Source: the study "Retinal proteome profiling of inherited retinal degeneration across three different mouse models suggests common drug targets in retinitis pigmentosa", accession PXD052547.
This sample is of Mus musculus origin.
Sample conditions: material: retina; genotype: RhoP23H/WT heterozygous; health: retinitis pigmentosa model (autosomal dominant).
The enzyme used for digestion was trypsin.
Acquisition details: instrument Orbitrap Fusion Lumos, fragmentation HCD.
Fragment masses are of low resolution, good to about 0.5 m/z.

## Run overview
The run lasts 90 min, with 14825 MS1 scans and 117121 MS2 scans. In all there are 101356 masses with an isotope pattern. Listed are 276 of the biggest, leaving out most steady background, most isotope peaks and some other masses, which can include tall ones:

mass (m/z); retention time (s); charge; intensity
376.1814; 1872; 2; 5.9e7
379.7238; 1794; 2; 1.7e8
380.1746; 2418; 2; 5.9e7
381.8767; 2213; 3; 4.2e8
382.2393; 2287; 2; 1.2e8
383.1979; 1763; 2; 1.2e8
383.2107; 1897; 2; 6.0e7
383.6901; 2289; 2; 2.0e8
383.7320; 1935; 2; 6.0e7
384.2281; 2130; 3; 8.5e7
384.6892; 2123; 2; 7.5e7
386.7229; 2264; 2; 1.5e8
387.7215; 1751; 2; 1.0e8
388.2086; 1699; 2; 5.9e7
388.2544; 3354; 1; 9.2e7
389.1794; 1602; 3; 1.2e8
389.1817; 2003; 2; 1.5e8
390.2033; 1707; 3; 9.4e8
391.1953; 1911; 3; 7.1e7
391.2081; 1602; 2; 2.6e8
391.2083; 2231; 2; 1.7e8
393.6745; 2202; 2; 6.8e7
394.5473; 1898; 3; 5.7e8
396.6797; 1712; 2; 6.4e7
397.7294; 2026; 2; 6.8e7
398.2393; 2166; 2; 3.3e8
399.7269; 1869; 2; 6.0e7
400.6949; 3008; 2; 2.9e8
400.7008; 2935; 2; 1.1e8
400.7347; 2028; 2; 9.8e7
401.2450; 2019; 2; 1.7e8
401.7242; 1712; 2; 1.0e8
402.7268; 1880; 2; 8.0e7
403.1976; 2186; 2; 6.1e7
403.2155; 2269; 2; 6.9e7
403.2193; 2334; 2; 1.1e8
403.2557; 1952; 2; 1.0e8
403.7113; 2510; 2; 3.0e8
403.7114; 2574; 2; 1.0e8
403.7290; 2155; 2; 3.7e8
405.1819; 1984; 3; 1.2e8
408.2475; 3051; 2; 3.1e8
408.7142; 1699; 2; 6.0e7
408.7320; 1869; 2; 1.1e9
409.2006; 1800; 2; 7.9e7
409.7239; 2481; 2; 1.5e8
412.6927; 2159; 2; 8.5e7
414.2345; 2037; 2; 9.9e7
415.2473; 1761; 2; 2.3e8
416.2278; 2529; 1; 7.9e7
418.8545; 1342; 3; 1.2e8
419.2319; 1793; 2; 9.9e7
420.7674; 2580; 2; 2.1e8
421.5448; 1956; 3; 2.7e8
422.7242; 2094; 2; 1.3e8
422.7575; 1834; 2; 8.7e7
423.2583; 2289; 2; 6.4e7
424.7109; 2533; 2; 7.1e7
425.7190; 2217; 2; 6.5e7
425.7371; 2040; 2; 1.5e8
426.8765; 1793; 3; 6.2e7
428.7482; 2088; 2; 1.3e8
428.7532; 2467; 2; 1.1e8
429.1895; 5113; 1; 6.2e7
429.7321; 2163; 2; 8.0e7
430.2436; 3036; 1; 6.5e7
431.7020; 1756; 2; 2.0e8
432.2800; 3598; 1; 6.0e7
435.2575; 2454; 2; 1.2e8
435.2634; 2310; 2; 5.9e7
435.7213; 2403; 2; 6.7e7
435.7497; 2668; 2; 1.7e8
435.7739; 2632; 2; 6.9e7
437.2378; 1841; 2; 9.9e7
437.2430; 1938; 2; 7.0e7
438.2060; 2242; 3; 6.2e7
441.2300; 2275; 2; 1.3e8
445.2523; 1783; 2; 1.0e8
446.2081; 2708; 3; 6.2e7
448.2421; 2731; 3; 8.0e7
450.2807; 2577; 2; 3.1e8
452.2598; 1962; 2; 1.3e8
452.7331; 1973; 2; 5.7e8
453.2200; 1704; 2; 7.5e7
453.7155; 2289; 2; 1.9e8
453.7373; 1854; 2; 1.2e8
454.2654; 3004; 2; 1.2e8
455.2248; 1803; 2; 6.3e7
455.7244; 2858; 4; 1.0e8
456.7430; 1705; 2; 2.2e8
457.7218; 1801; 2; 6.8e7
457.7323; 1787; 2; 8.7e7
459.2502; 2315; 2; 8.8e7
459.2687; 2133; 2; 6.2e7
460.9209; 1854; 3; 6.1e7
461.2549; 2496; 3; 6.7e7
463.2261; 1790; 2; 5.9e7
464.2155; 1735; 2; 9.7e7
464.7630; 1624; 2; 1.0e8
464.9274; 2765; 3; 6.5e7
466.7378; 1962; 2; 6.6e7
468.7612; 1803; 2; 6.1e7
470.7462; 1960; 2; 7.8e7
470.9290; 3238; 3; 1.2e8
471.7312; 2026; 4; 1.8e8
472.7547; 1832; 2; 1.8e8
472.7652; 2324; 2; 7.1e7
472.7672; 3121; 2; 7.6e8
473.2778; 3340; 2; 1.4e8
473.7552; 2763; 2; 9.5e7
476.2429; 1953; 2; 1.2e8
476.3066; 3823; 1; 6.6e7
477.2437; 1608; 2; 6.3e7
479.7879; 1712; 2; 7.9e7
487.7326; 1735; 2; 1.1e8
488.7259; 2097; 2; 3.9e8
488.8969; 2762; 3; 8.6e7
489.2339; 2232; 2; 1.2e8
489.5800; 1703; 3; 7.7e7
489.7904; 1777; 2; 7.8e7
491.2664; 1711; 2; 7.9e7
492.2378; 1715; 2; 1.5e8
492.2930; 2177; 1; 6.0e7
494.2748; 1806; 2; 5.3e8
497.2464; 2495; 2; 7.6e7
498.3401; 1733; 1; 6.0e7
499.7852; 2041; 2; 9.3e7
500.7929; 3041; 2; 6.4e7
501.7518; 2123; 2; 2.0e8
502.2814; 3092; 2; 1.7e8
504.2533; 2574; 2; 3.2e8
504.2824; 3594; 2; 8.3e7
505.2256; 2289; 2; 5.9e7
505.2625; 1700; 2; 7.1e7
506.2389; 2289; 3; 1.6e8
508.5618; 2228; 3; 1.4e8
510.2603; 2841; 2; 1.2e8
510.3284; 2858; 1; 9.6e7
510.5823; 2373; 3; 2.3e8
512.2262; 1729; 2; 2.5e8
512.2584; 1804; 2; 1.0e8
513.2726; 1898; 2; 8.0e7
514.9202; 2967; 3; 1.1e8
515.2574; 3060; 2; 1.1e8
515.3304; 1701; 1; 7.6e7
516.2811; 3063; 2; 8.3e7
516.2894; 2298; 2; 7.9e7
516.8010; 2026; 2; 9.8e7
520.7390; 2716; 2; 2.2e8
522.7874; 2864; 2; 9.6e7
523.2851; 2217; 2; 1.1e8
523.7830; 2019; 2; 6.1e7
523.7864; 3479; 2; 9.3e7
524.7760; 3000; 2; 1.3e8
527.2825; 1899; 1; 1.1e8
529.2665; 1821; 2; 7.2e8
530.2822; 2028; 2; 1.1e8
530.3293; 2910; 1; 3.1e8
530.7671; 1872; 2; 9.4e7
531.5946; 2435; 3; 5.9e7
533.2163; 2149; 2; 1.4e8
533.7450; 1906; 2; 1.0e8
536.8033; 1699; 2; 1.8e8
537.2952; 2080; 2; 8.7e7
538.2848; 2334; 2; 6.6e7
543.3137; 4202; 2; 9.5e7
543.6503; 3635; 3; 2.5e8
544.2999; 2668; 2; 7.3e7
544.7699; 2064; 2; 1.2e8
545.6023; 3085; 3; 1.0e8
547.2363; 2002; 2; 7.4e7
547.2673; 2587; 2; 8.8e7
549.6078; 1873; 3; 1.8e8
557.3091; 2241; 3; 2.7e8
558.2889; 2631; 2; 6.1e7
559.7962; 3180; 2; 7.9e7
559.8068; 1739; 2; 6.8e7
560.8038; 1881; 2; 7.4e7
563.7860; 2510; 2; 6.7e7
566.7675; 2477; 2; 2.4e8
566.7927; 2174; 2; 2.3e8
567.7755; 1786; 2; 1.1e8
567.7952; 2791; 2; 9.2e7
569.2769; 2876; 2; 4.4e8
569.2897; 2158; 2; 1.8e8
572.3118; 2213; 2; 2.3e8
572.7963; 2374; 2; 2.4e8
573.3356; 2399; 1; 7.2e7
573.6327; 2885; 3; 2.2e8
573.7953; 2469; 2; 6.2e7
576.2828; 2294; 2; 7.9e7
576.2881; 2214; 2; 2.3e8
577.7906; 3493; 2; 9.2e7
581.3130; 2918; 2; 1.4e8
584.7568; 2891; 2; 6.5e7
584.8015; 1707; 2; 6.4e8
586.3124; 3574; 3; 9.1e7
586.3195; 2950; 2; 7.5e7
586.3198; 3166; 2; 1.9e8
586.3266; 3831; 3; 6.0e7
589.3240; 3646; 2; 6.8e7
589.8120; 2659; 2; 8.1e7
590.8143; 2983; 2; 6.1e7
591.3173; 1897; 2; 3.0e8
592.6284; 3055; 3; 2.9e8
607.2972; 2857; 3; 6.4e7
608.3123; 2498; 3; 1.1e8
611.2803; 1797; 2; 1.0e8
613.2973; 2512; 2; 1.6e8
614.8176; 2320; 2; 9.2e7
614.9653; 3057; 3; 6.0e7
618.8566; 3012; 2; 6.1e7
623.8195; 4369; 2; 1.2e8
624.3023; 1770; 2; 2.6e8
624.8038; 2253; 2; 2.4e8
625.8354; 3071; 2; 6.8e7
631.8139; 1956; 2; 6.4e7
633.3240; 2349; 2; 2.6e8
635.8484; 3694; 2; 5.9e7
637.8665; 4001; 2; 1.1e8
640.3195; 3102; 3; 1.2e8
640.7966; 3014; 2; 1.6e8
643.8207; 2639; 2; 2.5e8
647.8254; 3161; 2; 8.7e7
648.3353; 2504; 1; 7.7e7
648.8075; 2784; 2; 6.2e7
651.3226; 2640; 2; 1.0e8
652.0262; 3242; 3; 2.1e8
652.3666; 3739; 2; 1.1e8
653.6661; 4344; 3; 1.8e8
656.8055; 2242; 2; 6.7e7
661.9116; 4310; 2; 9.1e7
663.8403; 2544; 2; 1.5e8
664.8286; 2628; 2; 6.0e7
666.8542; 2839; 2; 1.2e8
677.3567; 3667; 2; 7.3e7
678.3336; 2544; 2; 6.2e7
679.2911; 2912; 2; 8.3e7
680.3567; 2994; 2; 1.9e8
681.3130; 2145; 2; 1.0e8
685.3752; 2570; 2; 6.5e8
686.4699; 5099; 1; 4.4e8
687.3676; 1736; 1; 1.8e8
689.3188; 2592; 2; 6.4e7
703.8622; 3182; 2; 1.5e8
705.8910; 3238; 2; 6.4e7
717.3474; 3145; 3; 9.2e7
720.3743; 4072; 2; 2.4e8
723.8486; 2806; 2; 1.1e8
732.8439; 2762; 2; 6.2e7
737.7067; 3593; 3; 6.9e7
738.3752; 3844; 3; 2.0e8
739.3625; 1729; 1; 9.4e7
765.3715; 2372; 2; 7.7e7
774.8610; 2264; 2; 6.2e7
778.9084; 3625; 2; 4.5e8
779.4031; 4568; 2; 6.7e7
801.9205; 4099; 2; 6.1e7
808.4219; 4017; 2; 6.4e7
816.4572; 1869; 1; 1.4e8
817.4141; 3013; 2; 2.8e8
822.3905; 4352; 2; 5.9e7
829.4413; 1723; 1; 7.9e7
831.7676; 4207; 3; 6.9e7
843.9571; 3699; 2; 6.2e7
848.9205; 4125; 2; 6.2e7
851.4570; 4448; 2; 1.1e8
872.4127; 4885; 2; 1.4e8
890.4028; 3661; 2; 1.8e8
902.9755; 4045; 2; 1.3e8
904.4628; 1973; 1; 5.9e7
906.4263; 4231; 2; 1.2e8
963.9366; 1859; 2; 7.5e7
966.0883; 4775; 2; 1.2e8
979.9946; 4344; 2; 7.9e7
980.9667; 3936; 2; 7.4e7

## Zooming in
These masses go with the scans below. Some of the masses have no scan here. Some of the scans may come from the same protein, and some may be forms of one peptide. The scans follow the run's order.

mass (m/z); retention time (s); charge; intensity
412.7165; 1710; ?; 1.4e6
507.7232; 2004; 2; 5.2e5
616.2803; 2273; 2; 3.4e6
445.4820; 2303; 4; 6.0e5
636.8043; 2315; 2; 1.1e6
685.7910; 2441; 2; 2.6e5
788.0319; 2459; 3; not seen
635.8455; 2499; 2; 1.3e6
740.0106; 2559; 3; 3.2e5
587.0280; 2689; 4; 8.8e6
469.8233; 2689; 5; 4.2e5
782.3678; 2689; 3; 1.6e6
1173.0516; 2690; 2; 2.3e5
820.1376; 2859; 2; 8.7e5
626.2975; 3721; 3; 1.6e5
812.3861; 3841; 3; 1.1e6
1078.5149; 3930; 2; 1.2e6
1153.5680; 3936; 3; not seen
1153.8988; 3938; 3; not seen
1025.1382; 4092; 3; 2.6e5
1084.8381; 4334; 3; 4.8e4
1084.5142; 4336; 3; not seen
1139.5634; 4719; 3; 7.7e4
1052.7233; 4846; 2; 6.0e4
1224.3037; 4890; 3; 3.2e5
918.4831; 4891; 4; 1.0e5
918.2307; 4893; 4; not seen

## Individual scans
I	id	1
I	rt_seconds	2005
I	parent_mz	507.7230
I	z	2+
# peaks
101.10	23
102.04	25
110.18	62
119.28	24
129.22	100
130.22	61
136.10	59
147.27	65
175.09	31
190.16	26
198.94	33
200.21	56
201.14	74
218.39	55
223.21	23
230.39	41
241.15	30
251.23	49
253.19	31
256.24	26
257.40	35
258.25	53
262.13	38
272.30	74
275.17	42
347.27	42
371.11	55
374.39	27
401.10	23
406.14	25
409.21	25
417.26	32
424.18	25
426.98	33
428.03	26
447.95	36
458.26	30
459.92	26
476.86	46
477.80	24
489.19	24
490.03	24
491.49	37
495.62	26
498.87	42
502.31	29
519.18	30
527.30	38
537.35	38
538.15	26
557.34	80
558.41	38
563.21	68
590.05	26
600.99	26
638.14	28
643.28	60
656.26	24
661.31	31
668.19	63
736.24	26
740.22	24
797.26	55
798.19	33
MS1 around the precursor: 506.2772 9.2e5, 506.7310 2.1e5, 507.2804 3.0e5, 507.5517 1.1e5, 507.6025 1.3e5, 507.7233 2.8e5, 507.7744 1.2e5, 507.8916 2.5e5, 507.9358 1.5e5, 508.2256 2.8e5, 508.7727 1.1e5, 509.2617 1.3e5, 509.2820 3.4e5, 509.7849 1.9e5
Proposed peptide: GC(+57.02)EMYVQK
Match probability: 99%
Other possibilities: -
Protein: cAMP-dependent protein kinase type I-beta regulatory subunit (Prkar1b, P12849)
Annotated peaks: y1 = 147.27, y5 = 668.19, imm Y = 136.10, b2-H2O = 200.21, y6 = 797.26, b3 = 347.27, y2 = 275.17, parent-H2O^2 = 498.87, y4 = 537.35, y6 isotope = 798.19, y3 = 374.39, a2 = 190.16, b6 = 740.22

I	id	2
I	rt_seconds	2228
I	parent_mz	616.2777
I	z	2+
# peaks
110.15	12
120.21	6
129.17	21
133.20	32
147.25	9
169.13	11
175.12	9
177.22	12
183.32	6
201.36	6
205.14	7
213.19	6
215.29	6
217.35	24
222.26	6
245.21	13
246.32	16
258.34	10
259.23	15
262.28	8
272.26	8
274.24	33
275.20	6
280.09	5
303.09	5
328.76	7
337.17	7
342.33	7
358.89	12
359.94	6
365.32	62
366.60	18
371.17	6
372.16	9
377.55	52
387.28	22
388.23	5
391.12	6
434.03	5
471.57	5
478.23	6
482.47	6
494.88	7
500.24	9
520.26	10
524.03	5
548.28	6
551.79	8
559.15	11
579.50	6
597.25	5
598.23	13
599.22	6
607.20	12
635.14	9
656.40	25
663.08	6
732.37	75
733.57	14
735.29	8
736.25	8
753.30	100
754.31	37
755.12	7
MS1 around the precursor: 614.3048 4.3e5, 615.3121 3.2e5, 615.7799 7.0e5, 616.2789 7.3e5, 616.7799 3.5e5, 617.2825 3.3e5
Proposed peptide: GAEELPDEESR
Match probability: 99%
Other possibilities: -
Protein: Coiled-coil domain-containing protein 93 (Ccdc93, Q7TQK5)
Annotated peaks: y6 = 732.37, b4 = 387.28, b2 = 129.17, y2-NH3 = 245.21, parent-H2O^2 = 607.20, b3 = 258.34, y4 = 520.26, b5 = 500.24, y1 = 175.12, y2 = 262.28, b4 isotope = 388.23, b6 = 597.25

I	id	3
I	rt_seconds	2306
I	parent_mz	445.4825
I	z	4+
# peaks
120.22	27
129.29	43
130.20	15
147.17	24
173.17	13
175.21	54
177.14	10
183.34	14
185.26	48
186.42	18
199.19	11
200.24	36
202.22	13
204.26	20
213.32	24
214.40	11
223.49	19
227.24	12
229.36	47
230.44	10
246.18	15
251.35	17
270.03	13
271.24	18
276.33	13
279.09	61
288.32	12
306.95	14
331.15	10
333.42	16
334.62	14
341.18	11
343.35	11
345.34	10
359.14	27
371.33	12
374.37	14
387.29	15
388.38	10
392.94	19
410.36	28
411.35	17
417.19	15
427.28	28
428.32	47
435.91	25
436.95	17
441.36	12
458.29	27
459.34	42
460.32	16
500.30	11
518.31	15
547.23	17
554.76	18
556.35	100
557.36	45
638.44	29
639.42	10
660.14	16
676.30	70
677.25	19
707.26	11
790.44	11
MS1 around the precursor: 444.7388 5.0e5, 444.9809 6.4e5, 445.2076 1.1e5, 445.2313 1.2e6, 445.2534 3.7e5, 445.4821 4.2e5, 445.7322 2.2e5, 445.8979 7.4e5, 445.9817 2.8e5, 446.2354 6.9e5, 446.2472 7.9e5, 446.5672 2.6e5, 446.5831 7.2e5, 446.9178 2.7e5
Proposed peptide: EGRRASHALFPEHSGK
Match probability: 20%
Other possibilities: KLEGELTEEVEM(+15.99)AKR at M+1 (confidence 15%); anything else (confidence 65%)
More than one peptide fits the precursor and some of the fragments.
Annotated peaks for the leading candidate: b12^2 = 676.30, y4 = 428.32, y1-H2O = 129.29, imm F = 120.22, y1 = 147.17, y2 = 204.26, parent-H2O^4 = 441.36, b3 = 343.35

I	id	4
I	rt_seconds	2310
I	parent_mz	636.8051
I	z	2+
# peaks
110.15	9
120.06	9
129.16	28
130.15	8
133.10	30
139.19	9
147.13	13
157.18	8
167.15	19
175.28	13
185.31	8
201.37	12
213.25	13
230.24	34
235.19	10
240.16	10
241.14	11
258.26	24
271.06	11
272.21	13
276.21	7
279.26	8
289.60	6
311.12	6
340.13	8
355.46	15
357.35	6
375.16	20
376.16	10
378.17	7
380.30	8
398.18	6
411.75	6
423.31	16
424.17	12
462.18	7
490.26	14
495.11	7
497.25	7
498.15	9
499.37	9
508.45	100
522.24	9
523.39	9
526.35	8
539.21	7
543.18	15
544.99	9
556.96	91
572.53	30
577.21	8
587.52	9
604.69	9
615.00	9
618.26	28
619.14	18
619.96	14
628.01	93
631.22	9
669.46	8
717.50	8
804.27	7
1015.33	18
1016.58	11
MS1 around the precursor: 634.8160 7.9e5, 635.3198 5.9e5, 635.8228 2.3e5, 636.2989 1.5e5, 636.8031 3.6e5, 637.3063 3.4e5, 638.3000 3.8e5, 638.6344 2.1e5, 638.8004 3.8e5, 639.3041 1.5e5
Proposed peptide: C(+57.02)PPGGSVQDSLR
Match probability: 99%
Other possibilities: -
Protein: Retinal guanylyl cyclase 1 (Gucy2e, P52785)
Annotated peaks: y10^2 = 508.45, parent-H2O^2 = 628.01, y11^2 = 556.96, a2 = 230.24, a1 = 133.10, y5 = 618.26, b2 = 258.26, y3 = 375.16, y10 = 1015.33, y4 = 490.26, y1 = 175.28, b2-H2O = 240.16, y6 = 717.50, y1-H2O = 157.18, b6-NH3 = 539.21, y7 = 804.27, y3-H2O = 357.35

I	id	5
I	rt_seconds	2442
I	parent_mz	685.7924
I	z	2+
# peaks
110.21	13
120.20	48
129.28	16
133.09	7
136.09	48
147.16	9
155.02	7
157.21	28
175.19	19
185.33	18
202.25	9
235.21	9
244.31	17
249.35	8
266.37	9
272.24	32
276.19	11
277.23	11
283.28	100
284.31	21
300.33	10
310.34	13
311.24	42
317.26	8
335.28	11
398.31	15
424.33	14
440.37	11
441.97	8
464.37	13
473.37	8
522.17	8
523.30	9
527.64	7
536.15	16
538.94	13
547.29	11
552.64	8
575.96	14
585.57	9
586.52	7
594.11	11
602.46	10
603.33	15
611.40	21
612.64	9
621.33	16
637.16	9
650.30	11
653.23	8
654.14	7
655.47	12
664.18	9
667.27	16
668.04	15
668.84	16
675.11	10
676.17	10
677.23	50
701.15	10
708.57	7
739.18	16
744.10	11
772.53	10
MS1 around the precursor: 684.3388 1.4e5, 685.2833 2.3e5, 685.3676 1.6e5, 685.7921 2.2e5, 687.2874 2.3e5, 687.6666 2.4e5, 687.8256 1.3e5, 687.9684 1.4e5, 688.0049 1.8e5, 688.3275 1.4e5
Proposed peptide: ALDQGFQM(+15.99)EC(+57.02)R
Match probability: 99%
Other possibilities: -
Protein: Retinal guanylyl cyclase 1 (Gucy2e, P52785)
Annotated peaks: parent-H2O^2 = 677.23, imm F = 120.20, a3 = 272.24, a2 or y1-H2O = 157.21, y4 = 611.40, y1 = 175.19, b2 = 185.33, y5 = 739.18, y3 = 464.37, y2 = 335.28, b3 = 300.33, y2-H2O = 317.26

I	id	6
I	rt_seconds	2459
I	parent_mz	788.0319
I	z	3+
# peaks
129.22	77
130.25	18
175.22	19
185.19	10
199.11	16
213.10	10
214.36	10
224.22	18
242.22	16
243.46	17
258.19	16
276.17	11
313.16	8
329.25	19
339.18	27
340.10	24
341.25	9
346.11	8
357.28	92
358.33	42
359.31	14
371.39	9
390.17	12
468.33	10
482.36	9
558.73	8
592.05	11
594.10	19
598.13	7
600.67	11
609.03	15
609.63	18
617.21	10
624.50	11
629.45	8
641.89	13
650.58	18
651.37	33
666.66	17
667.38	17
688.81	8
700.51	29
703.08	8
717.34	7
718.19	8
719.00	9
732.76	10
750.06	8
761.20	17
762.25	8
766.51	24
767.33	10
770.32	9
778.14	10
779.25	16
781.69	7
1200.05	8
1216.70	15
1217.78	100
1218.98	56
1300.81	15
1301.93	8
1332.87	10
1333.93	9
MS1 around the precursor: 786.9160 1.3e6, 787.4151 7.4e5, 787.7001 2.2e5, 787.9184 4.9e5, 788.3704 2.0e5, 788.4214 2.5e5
Proposed peptide: none found

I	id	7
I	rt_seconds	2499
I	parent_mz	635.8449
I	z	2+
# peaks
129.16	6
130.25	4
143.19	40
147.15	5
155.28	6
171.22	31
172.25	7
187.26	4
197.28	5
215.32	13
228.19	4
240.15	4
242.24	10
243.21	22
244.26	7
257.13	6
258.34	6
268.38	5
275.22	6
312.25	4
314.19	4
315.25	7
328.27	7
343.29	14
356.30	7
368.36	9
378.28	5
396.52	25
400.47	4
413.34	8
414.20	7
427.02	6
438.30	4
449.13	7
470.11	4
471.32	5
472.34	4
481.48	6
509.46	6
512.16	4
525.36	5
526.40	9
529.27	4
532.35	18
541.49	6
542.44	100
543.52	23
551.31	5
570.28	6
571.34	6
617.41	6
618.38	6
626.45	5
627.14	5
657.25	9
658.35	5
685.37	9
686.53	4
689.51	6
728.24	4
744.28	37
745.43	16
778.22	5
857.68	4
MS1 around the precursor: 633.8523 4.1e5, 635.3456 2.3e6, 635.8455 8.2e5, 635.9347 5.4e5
Proposed peptide: NGQLISDWIPK
Match probability: 85%
Other possibilities: anything else (confidence 15%)
Protein: Telomerase protein component 1 (Tep1, P97499)
Annotated peaks: b5 = 526.40, b4 = 413.34, y2 = 244.26, b5-NH3 = 509.46, y1-H2O = 129.16, y1 = 147.15

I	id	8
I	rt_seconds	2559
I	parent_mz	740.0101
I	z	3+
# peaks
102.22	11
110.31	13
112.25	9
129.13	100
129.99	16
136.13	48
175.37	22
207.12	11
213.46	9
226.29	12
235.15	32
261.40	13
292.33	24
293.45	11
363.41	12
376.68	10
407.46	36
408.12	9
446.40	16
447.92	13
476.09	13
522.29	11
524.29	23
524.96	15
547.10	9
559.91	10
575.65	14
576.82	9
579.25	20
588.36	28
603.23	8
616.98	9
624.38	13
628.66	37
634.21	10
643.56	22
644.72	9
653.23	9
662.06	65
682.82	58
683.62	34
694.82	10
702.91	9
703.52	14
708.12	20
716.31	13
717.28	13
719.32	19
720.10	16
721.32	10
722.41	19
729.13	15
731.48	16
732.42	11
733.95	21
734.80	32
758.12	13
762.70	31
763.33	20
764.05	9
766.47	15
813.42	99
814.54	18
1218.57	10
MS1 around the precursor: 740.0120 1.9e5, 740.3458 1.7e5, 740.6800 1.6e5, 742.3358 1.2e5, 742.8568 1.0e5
Proposed peptide: GDYKDN(+0.98)SDFGAPHPQVQSVR
Match probability: 70%
Other possibilities: GDYKDNSDFGAPHPQVQSVR at M+1 (confidence 20%)
Protein: Beta-crystallin B2 (Crybb2, P62696)
Annotated peaks for the leading candidate: y7 = 813.42, y12^2 = 662.06, y18^3 = 682.82, imm Y = 136.13, y17^3 = 628.66, y7^2 = 407.46, y14^2 = 762.70, y5 or y11^2 = 588.36, y9^2 = 524.29, y1 = 175.37, b5 = 579.25, y13^2 = 719.32, y7 isotope = 814.54, b13^2 = 703.52, y6 = 716.31, imm H = 110.31, b9^2 = 522.29, y10^2 = 559.91

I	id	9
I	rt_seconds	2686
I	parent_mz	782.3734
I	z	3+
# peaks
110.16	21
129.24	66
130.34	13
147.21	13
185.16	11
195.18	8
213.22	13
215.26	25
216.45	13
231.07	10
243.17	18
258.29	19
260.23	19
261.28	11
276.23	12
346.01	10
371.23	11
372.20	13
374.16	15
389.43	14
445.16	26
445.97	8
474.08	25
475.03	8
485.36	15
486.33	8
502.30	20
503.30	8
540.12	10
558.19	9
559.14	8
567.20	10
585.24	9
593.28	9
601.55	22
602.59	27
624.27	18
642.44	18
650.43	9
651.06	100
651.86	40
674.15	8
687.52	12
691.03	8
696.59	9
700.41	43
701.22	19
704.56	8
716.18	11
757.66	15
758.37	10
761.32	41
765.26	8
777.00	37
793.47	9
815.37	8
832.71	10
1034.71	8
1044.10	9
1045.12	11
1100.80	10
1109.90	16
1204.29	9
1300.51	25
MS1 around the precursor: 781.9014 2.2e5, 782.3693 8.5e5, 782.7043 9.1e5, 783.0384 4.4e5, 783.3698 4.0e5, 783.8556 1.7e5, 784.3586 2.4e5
Proposed peptide: KMEIVDDDVPSFHAHGYQEK
Match probability: 90%
Other possibilities: -
Protein: Beta-crystallin B2 (Crybb2, P62696)
Annotated peaks: y11^2 = 651.06, y1-H2O = 129.24, y12^2 = 700.41, y6 = 761.32, y10^2 = 602.59, y11 = 1300.51, b5 = 601.55, imm H = 110.16, b4 = 502.30, b2 = 260.23, b2-NH3 = 243.17, y5 = 624.27, y8^2 or b4-NH3 = 485.36, b3-NH3 = 372.20, y1 = 147.21, y2 = 276.23, b3-H2O = 371.23, y4 = 567.20, b3^2 = 195.18, y14^2 or y7-NH3 = 815.37, b4 isotope = 503.30

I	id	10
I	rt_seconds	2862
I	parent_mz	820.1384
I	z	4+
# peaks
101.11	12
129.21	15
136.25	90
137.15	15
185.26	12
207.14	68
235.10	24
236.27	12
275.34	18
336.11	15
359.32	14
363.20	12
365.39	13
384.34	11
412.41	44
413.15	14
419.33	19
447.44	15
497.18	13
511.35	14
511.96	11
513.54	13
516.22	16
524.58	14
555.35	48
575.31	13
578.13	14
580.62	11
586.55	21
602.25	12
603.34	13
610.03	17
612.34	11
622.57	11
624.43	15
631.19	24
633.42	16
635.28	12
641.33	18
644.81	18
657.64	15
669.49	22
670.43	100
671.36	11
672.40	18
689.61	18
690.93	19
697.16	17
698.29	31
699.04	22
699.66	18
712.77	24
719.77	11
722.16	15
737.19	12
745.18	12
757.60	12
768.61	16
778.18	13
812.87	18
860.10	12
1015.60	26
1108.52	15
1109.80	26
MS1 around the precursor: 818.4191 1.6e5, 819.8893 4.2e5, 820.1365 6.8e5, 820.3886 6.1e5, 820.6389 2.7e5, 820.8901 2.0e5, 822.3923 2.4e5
Proposed peptide: AYQETSGHLESGYVISGTC(+57.02)QPSEGNLVHQK at M+1
Match probability: 70%
Other possibilities: AYQETSGHLESGYVISGTC(+57.02)QPSEGN(+0.98)LVHQK (confidence 20%); anything else (confidence 10%)
Protein: Microtubule-associated protein (Map4, E9PZ43)
Annotated peaks for the leading candidate: imm Y = 136.25, a2 = 207.14, y3 = 412.41, b2 = 235.10, b12^2 = 631.19, y12^2 = 699.04, y2 = 275.34, y10 = 1108.52, y5 = 624.43, y4 = 511.35, y14^2 = 778.18, b5-H2O = 575.31, b3 = 363.20

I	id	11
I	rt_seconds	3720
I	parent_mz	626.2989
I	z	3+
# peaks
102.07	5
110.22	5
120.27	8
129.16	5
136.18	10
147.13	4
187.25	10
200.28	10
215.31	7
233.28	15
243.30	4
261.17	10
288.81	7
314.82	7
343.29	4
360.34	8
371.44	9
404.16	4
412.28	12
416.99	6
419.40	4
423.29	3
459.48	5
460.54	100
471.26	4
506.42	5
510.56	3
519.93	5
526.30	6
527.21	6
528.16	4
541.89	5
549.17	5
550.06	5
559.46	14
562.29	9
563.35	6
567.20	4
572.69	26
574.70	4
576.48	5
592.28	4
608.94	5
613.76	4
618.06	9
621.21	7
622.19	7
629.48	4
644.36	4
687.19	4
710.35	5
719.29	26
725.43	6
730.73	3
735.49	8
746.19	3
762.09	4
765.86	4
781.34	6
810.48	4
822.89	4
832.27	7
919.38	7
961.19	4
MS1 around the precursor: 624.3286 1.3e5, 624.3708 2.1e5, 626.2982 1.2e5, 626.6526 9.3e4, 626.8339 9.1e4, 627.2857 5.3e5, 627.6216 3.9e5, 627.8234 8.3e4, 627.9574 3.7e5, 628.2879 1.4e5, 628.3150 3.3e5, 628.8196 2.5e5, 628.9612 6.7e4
Proposed peptide: AEGGAVSAGESKM(+15.99)EPRER
Match probability: 55%
Other possibilities: anything else (confidence 45%)
Protein: Zinc finger protein Gfi-1 (Gfi1, P70338), if the peptide is right
Annotated peaks: y3 = 460.54, b7 = 572.69, y10^2 = 618.06

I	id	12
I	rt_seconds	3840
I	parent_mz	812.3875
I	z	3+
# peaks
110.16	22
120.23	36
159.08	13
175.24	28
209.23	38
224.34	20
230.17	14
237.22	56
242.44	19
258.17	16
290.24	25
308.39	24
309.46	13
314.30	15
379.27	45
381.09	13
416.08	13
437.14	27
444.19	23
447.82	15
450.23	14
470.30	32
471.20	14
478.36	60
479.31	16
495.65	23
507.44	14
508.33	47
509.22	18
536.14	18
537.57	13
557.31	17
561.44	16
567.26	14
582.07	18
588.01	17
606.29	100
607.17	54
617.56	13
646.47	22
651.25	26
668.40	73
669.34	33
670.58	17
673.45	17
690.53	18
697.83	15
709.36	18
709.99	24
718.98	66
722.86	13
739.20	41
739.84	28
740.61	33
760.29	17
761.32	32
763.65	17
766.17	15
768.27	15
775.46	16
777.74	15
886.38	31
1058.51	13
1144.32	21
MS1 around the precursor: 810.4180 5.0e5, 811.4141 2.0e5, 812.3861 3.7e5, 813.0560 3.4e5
Proposed peptide: VHAAVQPGSLDSESGIFAC(+57.02)AFDR at M+1
Match probability: 85%
Other possibilities: anything else (confidence 15%)
Protein: Pleiotropic regulator 1 (Plrg1, Q922V4)
Annotated peaks: b6 = 606.29, y5 = 668.40, b5 = 478.36, b2 = 237.22, y4 = 508.33, b4 = 379.27, y6 = 739.20, a2 = 209.23, imm F = 120.23, y5 isotope = 669.34, y7 = 886.38, y1 = 175.24, y2 = 290.24, b3 = 308.39, b13^2 = 646.47, imm H = 110.16, y4 isotope = 509.22, b12^2 = 582.07, b5 isotope = 479.31, b16-H2O^2 = 766.17

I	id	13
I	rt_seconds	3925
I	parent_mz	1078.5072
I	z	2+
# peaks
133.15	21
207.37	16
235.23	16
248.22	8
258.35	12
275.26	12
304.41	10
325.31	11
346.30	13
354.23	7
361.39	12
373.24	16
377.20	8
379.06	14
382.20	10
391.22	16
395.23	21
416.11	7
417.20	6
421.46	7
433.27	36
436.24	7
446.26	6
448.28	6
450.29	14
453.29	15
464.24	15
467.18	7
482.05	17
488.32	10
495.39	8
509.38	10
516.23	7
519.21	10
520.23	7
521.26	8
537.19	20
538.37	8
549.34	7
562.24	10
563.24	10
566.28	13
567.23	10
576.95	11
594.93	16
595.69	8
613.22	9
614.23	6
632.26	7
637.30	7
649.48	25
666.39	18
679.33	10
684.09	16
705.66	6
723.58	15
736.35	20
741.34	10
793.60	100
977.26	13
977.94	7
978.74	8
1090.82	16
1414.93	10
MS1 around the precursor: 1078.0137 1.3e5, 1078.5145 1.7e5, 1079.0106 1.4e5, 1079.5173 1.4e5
Proposed peptide: SFC(+57.02)SMAGPNLIAIGSSESAQK at M+1
Match probability: 55%
Other possibilities: SFC(+57.02)SMAGPN(+0.98)LIAIGSSESAQK (confidence 35%)
The extra dalton could be deamidation or an isotope peak.
Protein: N(G),N(G)-dimethylarginine dimethylaminohydrolase 1 (Ddah1, Q9CWS0)
Annotated peaks for the leading candidate: y8 = 793.60, y4 = 433.27, y6 = 649.48, b3 = 395.23, y7 = 736.35, b6-H2O = 666.39, b4 = 482.05, b6 = 684.09, a2 = 207.37, b2 = 235.23, y11 = 1090.82, b4-H2O = 464.24, y3 = 346.30, y2 = 275.26, b7 = 741.34, y5 = 562.24, y14 = 1414.93, b5 = 613.22, b3-H2O = 377.20, y6-NH3 = 632.26, y4-NH3 = 416.11

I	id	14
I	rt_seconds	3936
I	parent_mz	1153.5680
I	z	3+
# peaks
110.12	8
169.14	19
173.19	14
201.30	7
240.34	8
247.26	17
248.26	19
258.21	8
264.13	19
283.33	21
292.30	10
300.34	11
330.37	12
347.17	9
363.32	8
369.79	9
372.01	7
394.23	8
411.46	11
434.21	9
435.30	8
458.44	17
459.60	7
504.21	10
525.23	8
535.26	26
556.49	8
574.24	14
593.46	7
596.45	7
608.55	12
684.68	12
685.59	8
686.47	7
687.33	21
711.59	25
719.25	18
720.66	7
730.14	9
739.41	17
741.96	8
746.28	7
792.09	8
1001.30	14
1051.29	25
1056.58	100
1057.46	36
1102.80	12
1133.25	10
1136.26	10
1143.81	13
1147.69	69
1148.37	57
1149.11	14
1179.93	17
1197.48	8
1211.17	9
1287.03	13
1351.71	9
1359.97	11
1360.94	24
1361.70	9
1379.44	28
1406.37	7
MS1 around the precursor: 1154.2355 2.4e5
Proposed peptide: QYPANQGQDVEYLVTGTHPYPAGPGVALTADTK
Match probability: 90%
Other possibilities: -
Protein: Pleiotropic regulator 1 (Plrg1, Q922V4)
Annotated peaks: y31^3 = 1056.58, parent-H2O^3 = 1147.69, parent-NH3^3 = 1148.37, y27^2 = 1379.44, y5 = 535.26, y14 = 1360.94, a2 = 264.13, y2 = 248.26, y7 = 719.25, y23^2 or b21^2 = 1179.93, b18^2 = 1001.30, b5 = 574.24, y25^2 = 1287.03, b2 = 292.30, y4 = 434.21, y13 = 1197.48, imm H = 110.12, y3 = 363.32, b3-NH3 = 372.01, b27^2 = 1406.37

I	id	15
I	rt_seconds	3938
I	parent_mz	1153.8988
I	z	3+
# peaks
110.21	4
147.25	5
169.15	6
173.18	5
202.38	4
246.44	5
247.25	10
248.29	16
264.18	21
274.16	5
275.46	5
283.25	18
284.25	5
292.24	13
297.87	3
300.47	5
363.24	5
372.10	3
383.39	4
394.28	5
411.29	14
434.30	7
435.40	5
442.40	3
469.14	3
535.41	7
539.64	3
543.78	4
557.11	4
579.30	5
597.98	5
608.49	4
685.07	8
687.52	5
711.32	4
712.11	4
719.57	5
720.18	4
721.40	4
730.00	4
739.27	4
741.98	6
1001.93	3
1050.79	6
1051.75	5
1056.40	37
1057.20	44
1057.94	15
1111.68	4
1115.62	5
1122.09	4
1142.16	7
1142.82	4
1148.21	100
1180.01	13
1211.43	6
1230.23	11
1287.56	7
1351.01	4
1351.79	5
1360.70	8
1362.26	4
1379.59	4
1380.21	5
Proposed peptide: QYPANQGQDVEYLVTGTHPYPAGPGVALTADTK at M+1
Match probability: 20%
Other possibilities: QYPANQGQ(+0.98)DVEYLVTGTHPYPAGPGVALTADTK (confidence 10%); anything else (confidence 70%)
Protein: Pleiotropic regulator 1 (Plrg1, Q922V4), if the peptide is right
Annotated peaks for the leading candidate: y31^3 = 1056.40, a2 = 264.18, y2 = 248.29, y23^2 or b21^2 = 1180.01, b2 = 292.24, y5 = 535.41, y4 = 434.30, y7 = 719.57, b2-H2O = 274.16, y1 = 147.25, y3 = 363.24, imm H = 110.21, y26^2 = 1351.01, b4-H2O = 442.40

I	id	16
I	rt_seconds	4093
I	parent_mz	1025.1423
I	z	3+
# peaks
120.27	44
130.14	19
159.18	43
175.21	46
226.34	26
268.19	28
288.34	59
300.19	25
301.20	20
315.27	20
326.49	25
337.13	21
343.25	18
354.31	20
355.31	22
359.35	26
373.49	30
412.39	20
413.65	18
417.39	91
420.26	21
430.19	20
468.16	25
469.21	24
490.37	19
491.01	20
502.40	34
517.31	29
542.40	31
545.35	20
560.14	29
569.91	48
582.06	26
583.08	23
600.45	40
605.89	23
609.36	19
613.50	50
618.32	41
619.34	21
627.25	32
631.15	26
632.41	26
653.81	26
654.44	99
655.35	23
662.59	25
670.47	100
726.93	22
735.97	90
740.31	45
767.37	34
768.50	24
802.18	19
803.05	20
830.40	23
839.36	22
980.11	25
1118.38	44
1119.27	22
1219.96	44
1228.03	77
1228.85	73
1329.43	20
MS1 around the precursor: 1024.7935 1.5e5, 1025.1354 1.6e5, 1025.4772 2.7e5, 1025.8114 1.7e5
Proposed peptide: MGHGDEIVLADANFPTSSIC(+57.02)QC(+57.02)GPVEIR
Match probability: 99%
Other possibilities: -
Protein: Fucose mutarotase (Fuom, Q8R2K1)
Annotated peaks: y6 = 670.47, y3 = 417.39, b14^2 = 735.97, y2 = 288.34, y5 = 613.50, b11^2 = 569.91, y1 = 175.21, b7 = 740.31, y20^2 or y9 = 1118.38, imm F = 120.27, b6 = 627.25, y9^2 = 560.14, b13^2 = 662.59, y7 = 830.40, a4 = 355.31, b14-H2O^2 = 726.93, b8 = 839.36, b8^2 = 420.26, b25^2 = 1329.43, b6-H2O = 609.36

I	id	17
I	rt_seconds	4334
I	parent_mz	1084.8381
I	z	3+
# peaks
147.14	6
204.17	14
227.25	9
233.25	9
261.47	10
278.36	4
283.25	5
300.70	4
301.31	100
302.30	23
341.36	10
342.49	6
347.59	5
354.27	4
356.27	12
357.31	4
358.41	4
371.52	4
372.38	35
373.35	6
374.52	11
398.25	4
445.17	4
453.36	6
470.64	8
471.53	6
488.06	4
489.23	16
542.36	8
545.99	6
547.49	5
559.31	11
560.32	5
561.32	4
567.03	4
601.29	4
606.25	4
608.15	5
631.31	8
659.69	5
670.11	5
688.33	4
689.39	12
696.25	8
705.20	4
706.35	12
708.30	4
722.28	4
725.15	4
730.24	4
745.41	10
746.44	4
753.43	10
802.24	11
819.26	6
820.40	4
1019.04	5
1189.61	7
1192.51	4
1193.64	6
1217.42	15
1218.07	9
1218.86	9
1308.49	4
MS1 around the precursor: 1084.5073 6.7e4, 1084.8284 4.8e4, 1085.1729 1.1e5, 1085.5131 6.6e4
Proposed peptide: NSSAQAFLGPENPEEPYLDGIN(+0.98)YNC(+57.02)VAPGK
Match probability: 50%
Other possibilities: NSSAQAFLGPENPEEPYLDGINYN(+0.98)C(+57.02)VAPGK (confidence 15%); NSSAQAFLGPENPEEPYLDGINYNC(+57.02)VAPGK at M+1 (confidence 10%); anything else (confidence 25%)
Protein: Structural maintenance of chromosomes protein 1A (Smc1a, Q9CU62), if the peptide is right
Annotated peaks for the leading candidate: y3 = 301.31, y4 = 372.38, y22^2 = 1217.42, y2 = 204.17, b7 = 706.35, b7-NH3 = 689.39, b6 = 559.31, y7 = 745.41, y6 = 631.31, y1 = 147.14, y5-H2O = 453.36, y11 = 1193.64, b6 isotope = 560.32, y3-H2O = 283.25, y18^2 = 1019.04, y7 isotope = 746.44, y12 = 1308.49, y4-H2O = 354.27, b7-H2O = 688.33

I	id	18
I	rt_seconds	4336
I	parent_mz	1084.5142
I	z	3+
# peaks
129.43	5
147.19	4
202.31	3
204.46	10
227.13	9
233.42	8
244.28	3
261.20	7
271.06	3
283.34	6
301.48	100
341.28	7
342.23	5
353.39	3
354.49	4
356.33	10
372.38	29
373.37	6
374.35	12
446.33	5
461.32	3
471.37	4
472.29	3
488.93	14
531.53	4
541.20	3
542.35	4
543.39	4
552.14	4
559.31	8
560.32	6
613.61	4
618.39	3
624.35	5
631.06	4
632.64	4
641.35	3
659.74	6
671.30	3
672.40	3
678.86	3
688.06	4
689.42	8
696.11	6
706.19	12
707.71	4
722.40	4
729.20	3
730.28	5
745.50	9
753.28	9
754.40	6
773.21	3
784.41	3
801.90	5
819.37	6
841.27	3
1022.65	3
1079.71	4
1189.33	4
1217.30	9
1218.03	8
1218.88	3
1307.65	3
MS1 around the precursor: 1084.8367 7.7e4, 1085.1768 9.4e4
Proposed peptide: NSSAQAFLGPENPEEPYLDGINYNC(+57.02)VAPGK
Match probability: 90%
Other possibilities: -
Protein: Structural maintenance of chromosomes protein 1A (Smc1a, Q9CU62)
Annotated peaks: y3 = 301.48, y4 = 372.38, b7 = 706.19, y2 = 204.46, y7 = 745.50, y22^2 = 1217.30, b7-NH3 = 689.42, b6 = 559.31, a3 = 261.20, y3-H2O = 283.34, b8 = 819.37, y1 = 147.19, b6-NH3 = 542.35, y9 = 1022.65, y15^2 = 841.27, y12 = 1307.65, b2 = 202.31

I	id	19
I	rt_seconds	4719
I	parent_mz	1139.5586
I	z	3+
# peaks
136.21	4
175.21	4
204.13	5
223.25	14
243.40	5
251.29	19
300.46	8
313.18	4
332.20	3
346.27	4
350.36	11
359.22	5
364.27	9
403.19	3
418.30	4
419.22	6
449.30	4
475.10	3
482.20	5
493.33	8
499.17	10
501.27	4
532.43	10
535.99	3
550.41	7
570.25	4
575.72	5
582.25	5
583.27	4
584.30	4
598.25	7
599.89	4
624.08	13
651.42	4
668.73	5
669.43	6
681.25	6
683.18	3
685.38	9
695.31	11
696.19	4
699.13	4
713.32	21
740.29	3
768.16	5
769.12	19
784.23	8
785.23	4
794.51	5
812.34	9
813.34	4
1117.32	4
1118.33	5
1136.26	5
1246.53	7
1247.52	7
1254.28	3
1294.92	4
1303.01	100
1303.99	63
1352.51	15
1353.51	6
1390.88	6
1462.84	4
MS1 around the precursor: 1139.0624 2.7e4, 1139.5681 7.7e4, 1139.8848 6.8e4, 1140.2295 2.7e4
Proposed peptide: SYIEGYVPSQADVAVFEAVSGPPPADLC(+57.02)HALR at M+1
Match probability: 75%
Other possibilities: SYIEGYVPSQ(+0.98)ADVAVFEAVSGPPPADLC(+57.02)HALR (confidence 10%); anything else (confidence 15%)
The extra dalton could be deamidation or an isotope peak.
Protein: Elongation factor 1-beta (Eef1b, O70251)
Annotated peaks for the leading candidate: y25^2 = 1303.01, b6 = 713.32, b2 = 251.29, y26^2 = 1352.51, a2 = 223.25, y11^2 = 624.08, b6-H2O = 695.31, b5-H2O = 532.43, b9^2 = 499.17, b3 = 364.27, a6 = 685.38, b7 = 812.34, b4 = 493.33, b5 = 550.41, y13 = 1390.88, b7-H2O = 794.51, y3 = 359.22, b7 isotope = 813.34, b6-H2O isotope = 696.19, y1 = 175.21, b3-H2O = 346.27, imm Y = 136.21, y24^2 = 1254.28

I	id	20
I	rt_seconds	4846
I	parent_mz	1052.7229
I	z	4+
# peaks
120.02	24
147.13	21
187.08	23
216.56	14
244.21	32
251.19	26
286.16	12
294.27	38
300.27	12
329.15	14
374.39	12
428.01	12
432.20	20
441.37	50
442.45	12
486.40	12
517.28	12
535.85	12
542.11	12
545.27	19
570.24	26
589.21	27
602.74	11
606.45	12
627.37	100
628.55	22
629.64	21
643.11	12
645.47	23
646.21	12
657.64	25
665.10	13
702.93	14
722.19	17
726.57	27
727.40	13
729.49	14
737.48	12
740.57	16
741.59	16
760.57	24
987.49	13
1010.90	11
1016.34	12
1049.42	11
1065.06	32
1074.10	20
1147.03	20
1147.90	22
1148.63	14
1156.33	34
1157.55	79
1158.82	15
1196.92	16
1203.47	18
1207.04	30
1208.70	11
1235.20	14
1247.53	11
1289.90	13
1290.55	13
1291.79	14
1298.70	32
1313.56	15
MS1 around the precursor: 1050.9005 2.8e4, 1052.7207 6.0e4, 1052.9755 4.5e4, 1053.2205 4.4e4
Proposed peptide: DYGPRPDADSESDNSDNNTIFVQGLGEGVSTDQVGEFFK at M+1
Match probability: 50%
Other possibilities: DYGPRPDADSESDNSDNN(+0.98)TIFVQGLGEGVSTDQVGEFFK (confidence 10%); DYGPRPDADSESDNSDN(+0.98)NTIFVQGLGEGVSTDQVGEFFK (confidence 10%); DYGPRPDADSESDN(+0.98)SDNNTIFVQGLGEGVSTDQVGEFFK (confidence 10%); anything else (confidence 20%)
Protein: TAF15 RNA polymerase II, TATA box binding protein (TBP)-associated factor (Taf15, Q8BQ46)
Annotated peaks for the leading candidate: y5 = 627.37, y10 = 1157.55, y3 = 441.37, y2 = 294.27, b21^2 = 1156.33, b5 = 589.21, y6 = 726.57, a2 = 251.19, y4 = 570.24, y12^2 = 657.64, b14^2 = 760.57, imm F = 120.02, y5 isotope = 628.55, y1 = 147.13, b21-H2O^2 = 1147.03, b11 = 1203.47, y12 = 1313.56, b9 = 987.49, b12 = 1290.55, y6 isotope = 727.40, y3 isotope = 442.45, y9^2 = 535.85

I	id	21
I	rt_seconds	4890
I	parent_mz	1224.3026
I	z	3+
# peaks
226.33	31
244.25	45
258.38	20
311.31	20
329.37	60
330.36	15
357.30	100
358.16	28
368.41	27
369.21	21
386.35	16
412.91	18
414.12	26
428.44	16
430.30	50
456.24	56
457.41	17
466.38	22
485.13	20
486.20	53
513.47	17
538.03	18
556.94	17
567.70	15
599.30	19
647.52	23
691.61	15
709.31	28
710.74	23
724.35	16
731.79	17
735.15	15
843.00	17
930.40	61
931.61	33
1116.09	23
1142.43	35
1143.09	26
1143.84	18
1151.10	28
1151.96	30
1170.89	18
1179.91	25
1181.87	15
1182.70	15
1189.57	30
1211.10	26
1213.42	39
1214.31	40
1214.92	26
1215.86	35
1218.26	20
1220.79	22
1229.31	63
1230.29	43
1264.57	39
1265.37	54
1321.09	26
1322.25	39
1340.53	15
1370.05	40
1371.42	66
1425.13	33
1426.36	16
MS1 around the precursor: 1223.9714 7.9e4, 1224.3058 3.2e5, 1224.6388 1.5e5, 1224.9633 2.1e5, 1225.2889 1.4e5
Proposed peptide: VSGLVGPVNPAAC(+57.02)RPAELLAQ(+0.98)EAGVALVPWGC(+57.02)PGTR
Match probability: 30%
Other possibilities: VSGLVGPVNPAAC(+57.02)RPAELLAQEAGVALVPWGC(+57.02)PGTR at M+1 (confidence 30%); VSGLVGPVN(+0.98)PAAC(+57.02)RPAELLAQEAGVALVPWGC(+57.02)PGTR (confidence 15%); anything else (confidence 25%)
Protein: Retinal guanylyl cyclase 1 (Gucy2e, P52785), if the peptide is right
Annotated peaks for the leading candidate: b4 = 357.30, b28^2 = 1371.42, y8 = 930.40, b5 = 456.24, b26^2 = 1265.37, y4 = 430.30, b3 = 244.25, y11 = 1213.42, y10 = 1142.43, y27^2 = 1425.13, b23^2 = 1151.96, b8 = 709.31, b4 isotope = 358.16, b24^2 = 1179.91, b22^2 = 1116.09, y6 = 647.52, b25-H2O^2 = 1220.79, parent-H2O^3 = 1218.26, b5 isotope = 457.41, b6 = 513.47, y25^2 = 1340.53

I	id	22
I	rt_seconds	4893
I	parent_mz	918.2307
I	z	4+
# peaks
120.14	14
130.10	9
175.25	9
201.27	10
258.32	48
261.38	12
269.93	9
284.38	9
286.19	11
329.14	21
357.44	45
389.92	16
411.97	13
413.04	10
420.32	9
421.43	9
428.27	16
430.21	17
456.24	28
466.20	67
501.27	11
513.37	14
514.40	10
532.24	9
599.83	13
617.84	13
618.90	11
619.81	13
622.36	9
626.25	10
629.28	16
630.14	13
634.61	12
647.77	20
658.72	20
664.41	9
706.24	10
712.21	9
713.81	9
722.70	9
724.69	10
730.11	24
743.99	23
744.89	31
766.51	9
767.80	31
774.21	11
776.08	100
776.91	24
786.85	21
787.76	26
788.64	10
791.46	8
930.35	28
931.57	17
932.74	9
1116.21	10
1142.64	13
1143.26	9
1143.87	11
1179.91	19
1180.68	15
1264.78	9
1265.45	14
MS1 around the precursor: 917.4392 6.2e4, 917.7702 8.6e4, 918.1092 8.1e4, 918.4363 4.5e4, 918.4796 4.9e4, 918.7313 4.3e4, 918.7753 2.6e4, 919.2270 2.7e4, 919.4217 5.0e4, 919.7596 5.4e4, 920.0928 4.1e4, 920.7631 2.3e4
Proposed peptide: VSGLVGPVNPAAC(+57.02)RPAELLAQEAGVALVPWGC(+57.02)PGTR
Match probability: 90%
Other possibilities: -
Protein: Retinal guanylyl cyclase 1 (Gucy2e, P52785)
Annotated peaks: y8^2 = 466.20, b4 = 357.44, y8 = 930.35, b5 = 456.24, b24^2 = 1179.91, y4 = 430.21, y6-H2O = 629.28, b6 = 513.37, y10 = 1142.64, b16^2 = 774.21, y1 = 175.25, b26^2 = 1264.78

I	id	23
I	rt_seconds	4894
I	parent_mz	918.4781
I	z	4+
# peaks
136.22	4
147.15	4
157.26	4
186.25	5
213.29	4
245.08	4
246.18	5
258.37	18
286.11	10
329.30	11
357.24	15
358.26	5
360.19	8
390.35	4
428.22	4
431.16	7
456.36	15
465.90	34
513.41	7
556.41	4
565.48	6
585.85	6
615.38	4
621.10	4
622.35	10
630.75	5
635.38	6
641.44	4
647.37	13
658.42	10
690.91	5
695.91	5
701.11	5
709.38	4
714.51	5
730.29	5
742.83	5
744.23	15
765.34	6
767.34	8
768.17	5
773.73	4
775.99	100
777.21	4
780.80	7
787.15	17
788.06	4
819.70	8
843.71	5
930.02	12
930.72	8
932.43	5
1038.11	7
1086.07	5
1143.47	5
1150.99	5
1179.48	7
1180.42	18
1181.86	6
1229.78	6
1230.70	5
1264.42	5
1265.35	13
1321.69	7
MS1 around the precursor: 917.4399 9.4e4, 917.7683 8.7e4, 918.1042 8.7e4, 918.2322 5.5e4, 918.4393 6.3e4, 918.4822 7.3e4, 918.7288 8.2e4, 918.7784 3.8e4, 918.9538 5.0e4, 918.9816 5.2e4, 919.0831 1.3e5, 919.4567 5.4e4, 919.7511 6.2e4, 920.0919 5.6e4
Proposed peptide: VSGLVGPVNPAAC(+57.02)RPAELLAQ(+0.98)EAGVALVPWGC(+57.02)PGTR
Match probability: 20%
Other possibilities: VSGLVGPVN(+0.98)PAAC(+57.02)RPAELLAQEAGVALVPWGC(+57.02)PGTR (confidence 20%); VSGLVGPVNPAAC(+57.02)RPAELLAQEAGVALVPWGC(+57.02)PGTR at M+1 (confidence 20%); anything else (confidence 40%)
Protein: Retinal guanylyl cyclase 1 (Gucy2e, P52785), if the peptide is right
Annotated peaks for the leading candidate: y8^2 = 465.90, b24^2 = 1180.42, b4 = 357.24, b5 = 456.36, b26^2 = 1265.35, y6 = 647.37, a4 = 329.30, b6 = 513.41, b27^2 = 1321.69, b25^2 = 1229.78, b4 isotope = 358.26, y1-H2O = 157.26

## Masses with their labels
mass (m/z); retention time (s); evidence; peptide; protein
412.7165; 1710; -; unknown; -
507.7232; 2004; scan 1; GC(+57.02)EMYVQK; Prkar1b
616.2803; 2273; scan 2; GAEELPDEESR; Ccdc93
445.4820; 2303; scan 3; EGRRASHALFPEHSGK (only a guess); -
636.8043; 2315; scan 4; C(+57.02)PPGGSVQDSLR; Gucy2e
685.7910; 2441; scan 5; ALDQGFQM(+15.99)EC(+57.02)R; Gucy2e
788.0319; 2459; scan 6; unknown; -
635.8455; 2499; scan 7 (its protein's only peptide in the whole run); NGQLISDWIPK; Tep1 (rests on one peptide)
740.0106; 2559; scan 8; GDYKDN(+0.98)SDFGAPHPQVQSVR (modification uncertain); Crybb2
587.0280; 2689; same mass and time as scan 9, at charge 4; KMEIVDDDVPSFHAHGYQEK; Crybb2
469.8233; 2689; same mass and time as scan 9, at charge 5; KMEIVDDDVPSFHAHGYQEK; Crybb2
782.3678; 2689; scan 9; KMEIVDDDVPSFHAHGYQEK; Crybb2
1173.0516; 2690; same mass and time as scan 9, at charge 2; KMEIVDDDVPSFHAHGYQEK; Crybb2
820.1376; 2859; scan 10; AYQETSGHLESGYVISGTC(+57.02)QPSEGNLVHQK at M+1 (modification uncertain); Map4
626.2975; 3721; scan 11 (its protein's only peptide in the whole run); AEGGAVSAGESKM(+15.99)EPRER (uncertain); Gfi1, if the peptide is right (rests on one peptide)
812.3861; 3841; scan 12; VHAAVQPGSLDSESGIFAC(+57.02)AFDR at M+1; Plrg1
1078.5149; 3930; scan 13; SFC(+57.02)SMAGPNLIAIGSSESAQK at M+1 (uncertain); Ddah1
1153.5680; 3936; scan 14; QYPANQGQDVEYLVTGTHPYPAGPGVALTADTK; Plrg1
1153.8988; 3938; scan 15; QYPANQGQDVEYLVTGTHPYPAGPGVALTADTK at M+1 (only a guess); Plrg1, if the peptide is right
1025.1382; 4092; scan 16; MGHGDEIVLADANFPTSSIC(+57.02)QC(+57.02)GPVEIR; Fuom
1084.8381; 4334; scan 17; NSSAQAFLGPENPEEPYLDGIN(+0.98)YNC(+57.02)VAPGK (uncertain); Smc1a, if the peptide is right
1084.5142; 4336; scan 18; NSSAQAFLGPENPEEPYLDGINYNC(+57.02)VAPGK; Smc1a
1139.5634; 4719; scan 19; SYIEGYVPSQADVAVFEAVSGPPPADLC(+57.02)HALR at M+1 (uncertain); Eef1b
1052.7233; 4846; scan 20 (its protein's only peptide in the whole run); DYGPRPDADSESDNSDNNTIFVQGLGEGVSTDQVGEFFK at M+1 (modification uncertain); Taf15 (rests on one peptide)
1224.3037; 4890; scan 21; VSGLVGPVNPAAC(+57.02)RPAELLAQ(+0.98)EAGVALVPWGC(+57.02)PGTR (only a guess); Gucy2e, if the peptide is right
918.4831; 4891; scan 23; VSGLVGPVNPAAC(+57.02)RPAELLAQ(+0.98)EAGVALVPWGC(+57.02)PGTR (only a guess); Gucy2e, if the peptide is right
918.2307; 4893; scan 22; VSGLVGPVNPAAC(+57.02)RPAELLAQEAGVALVPWGC(+57.02)PGTR; Gucy2e

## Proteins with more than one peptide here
- Scans 4, 5 and 22: 3 peptides of Retinal guanylyl cyclase 1 (Gucy2e, P52785). These scans cover residues 124-159, 318-329 and 1033-1043 of its 1108 residues. Scans 21 and 23 may belong here too.
- Scans 8 and 9: 2 peptides of Beta-crystallin B2 (Crybb2, P62696). These scans cover residues 121-140 and 169-188 of its 205 residues.
- Scans 12 and 14: 2 peptides of Pleiotropic regulator 1 (Plrg1, Q922V4). These scans cover residues 81-113 and 449-471 of its 513 residues. Scan 15 may belong here too.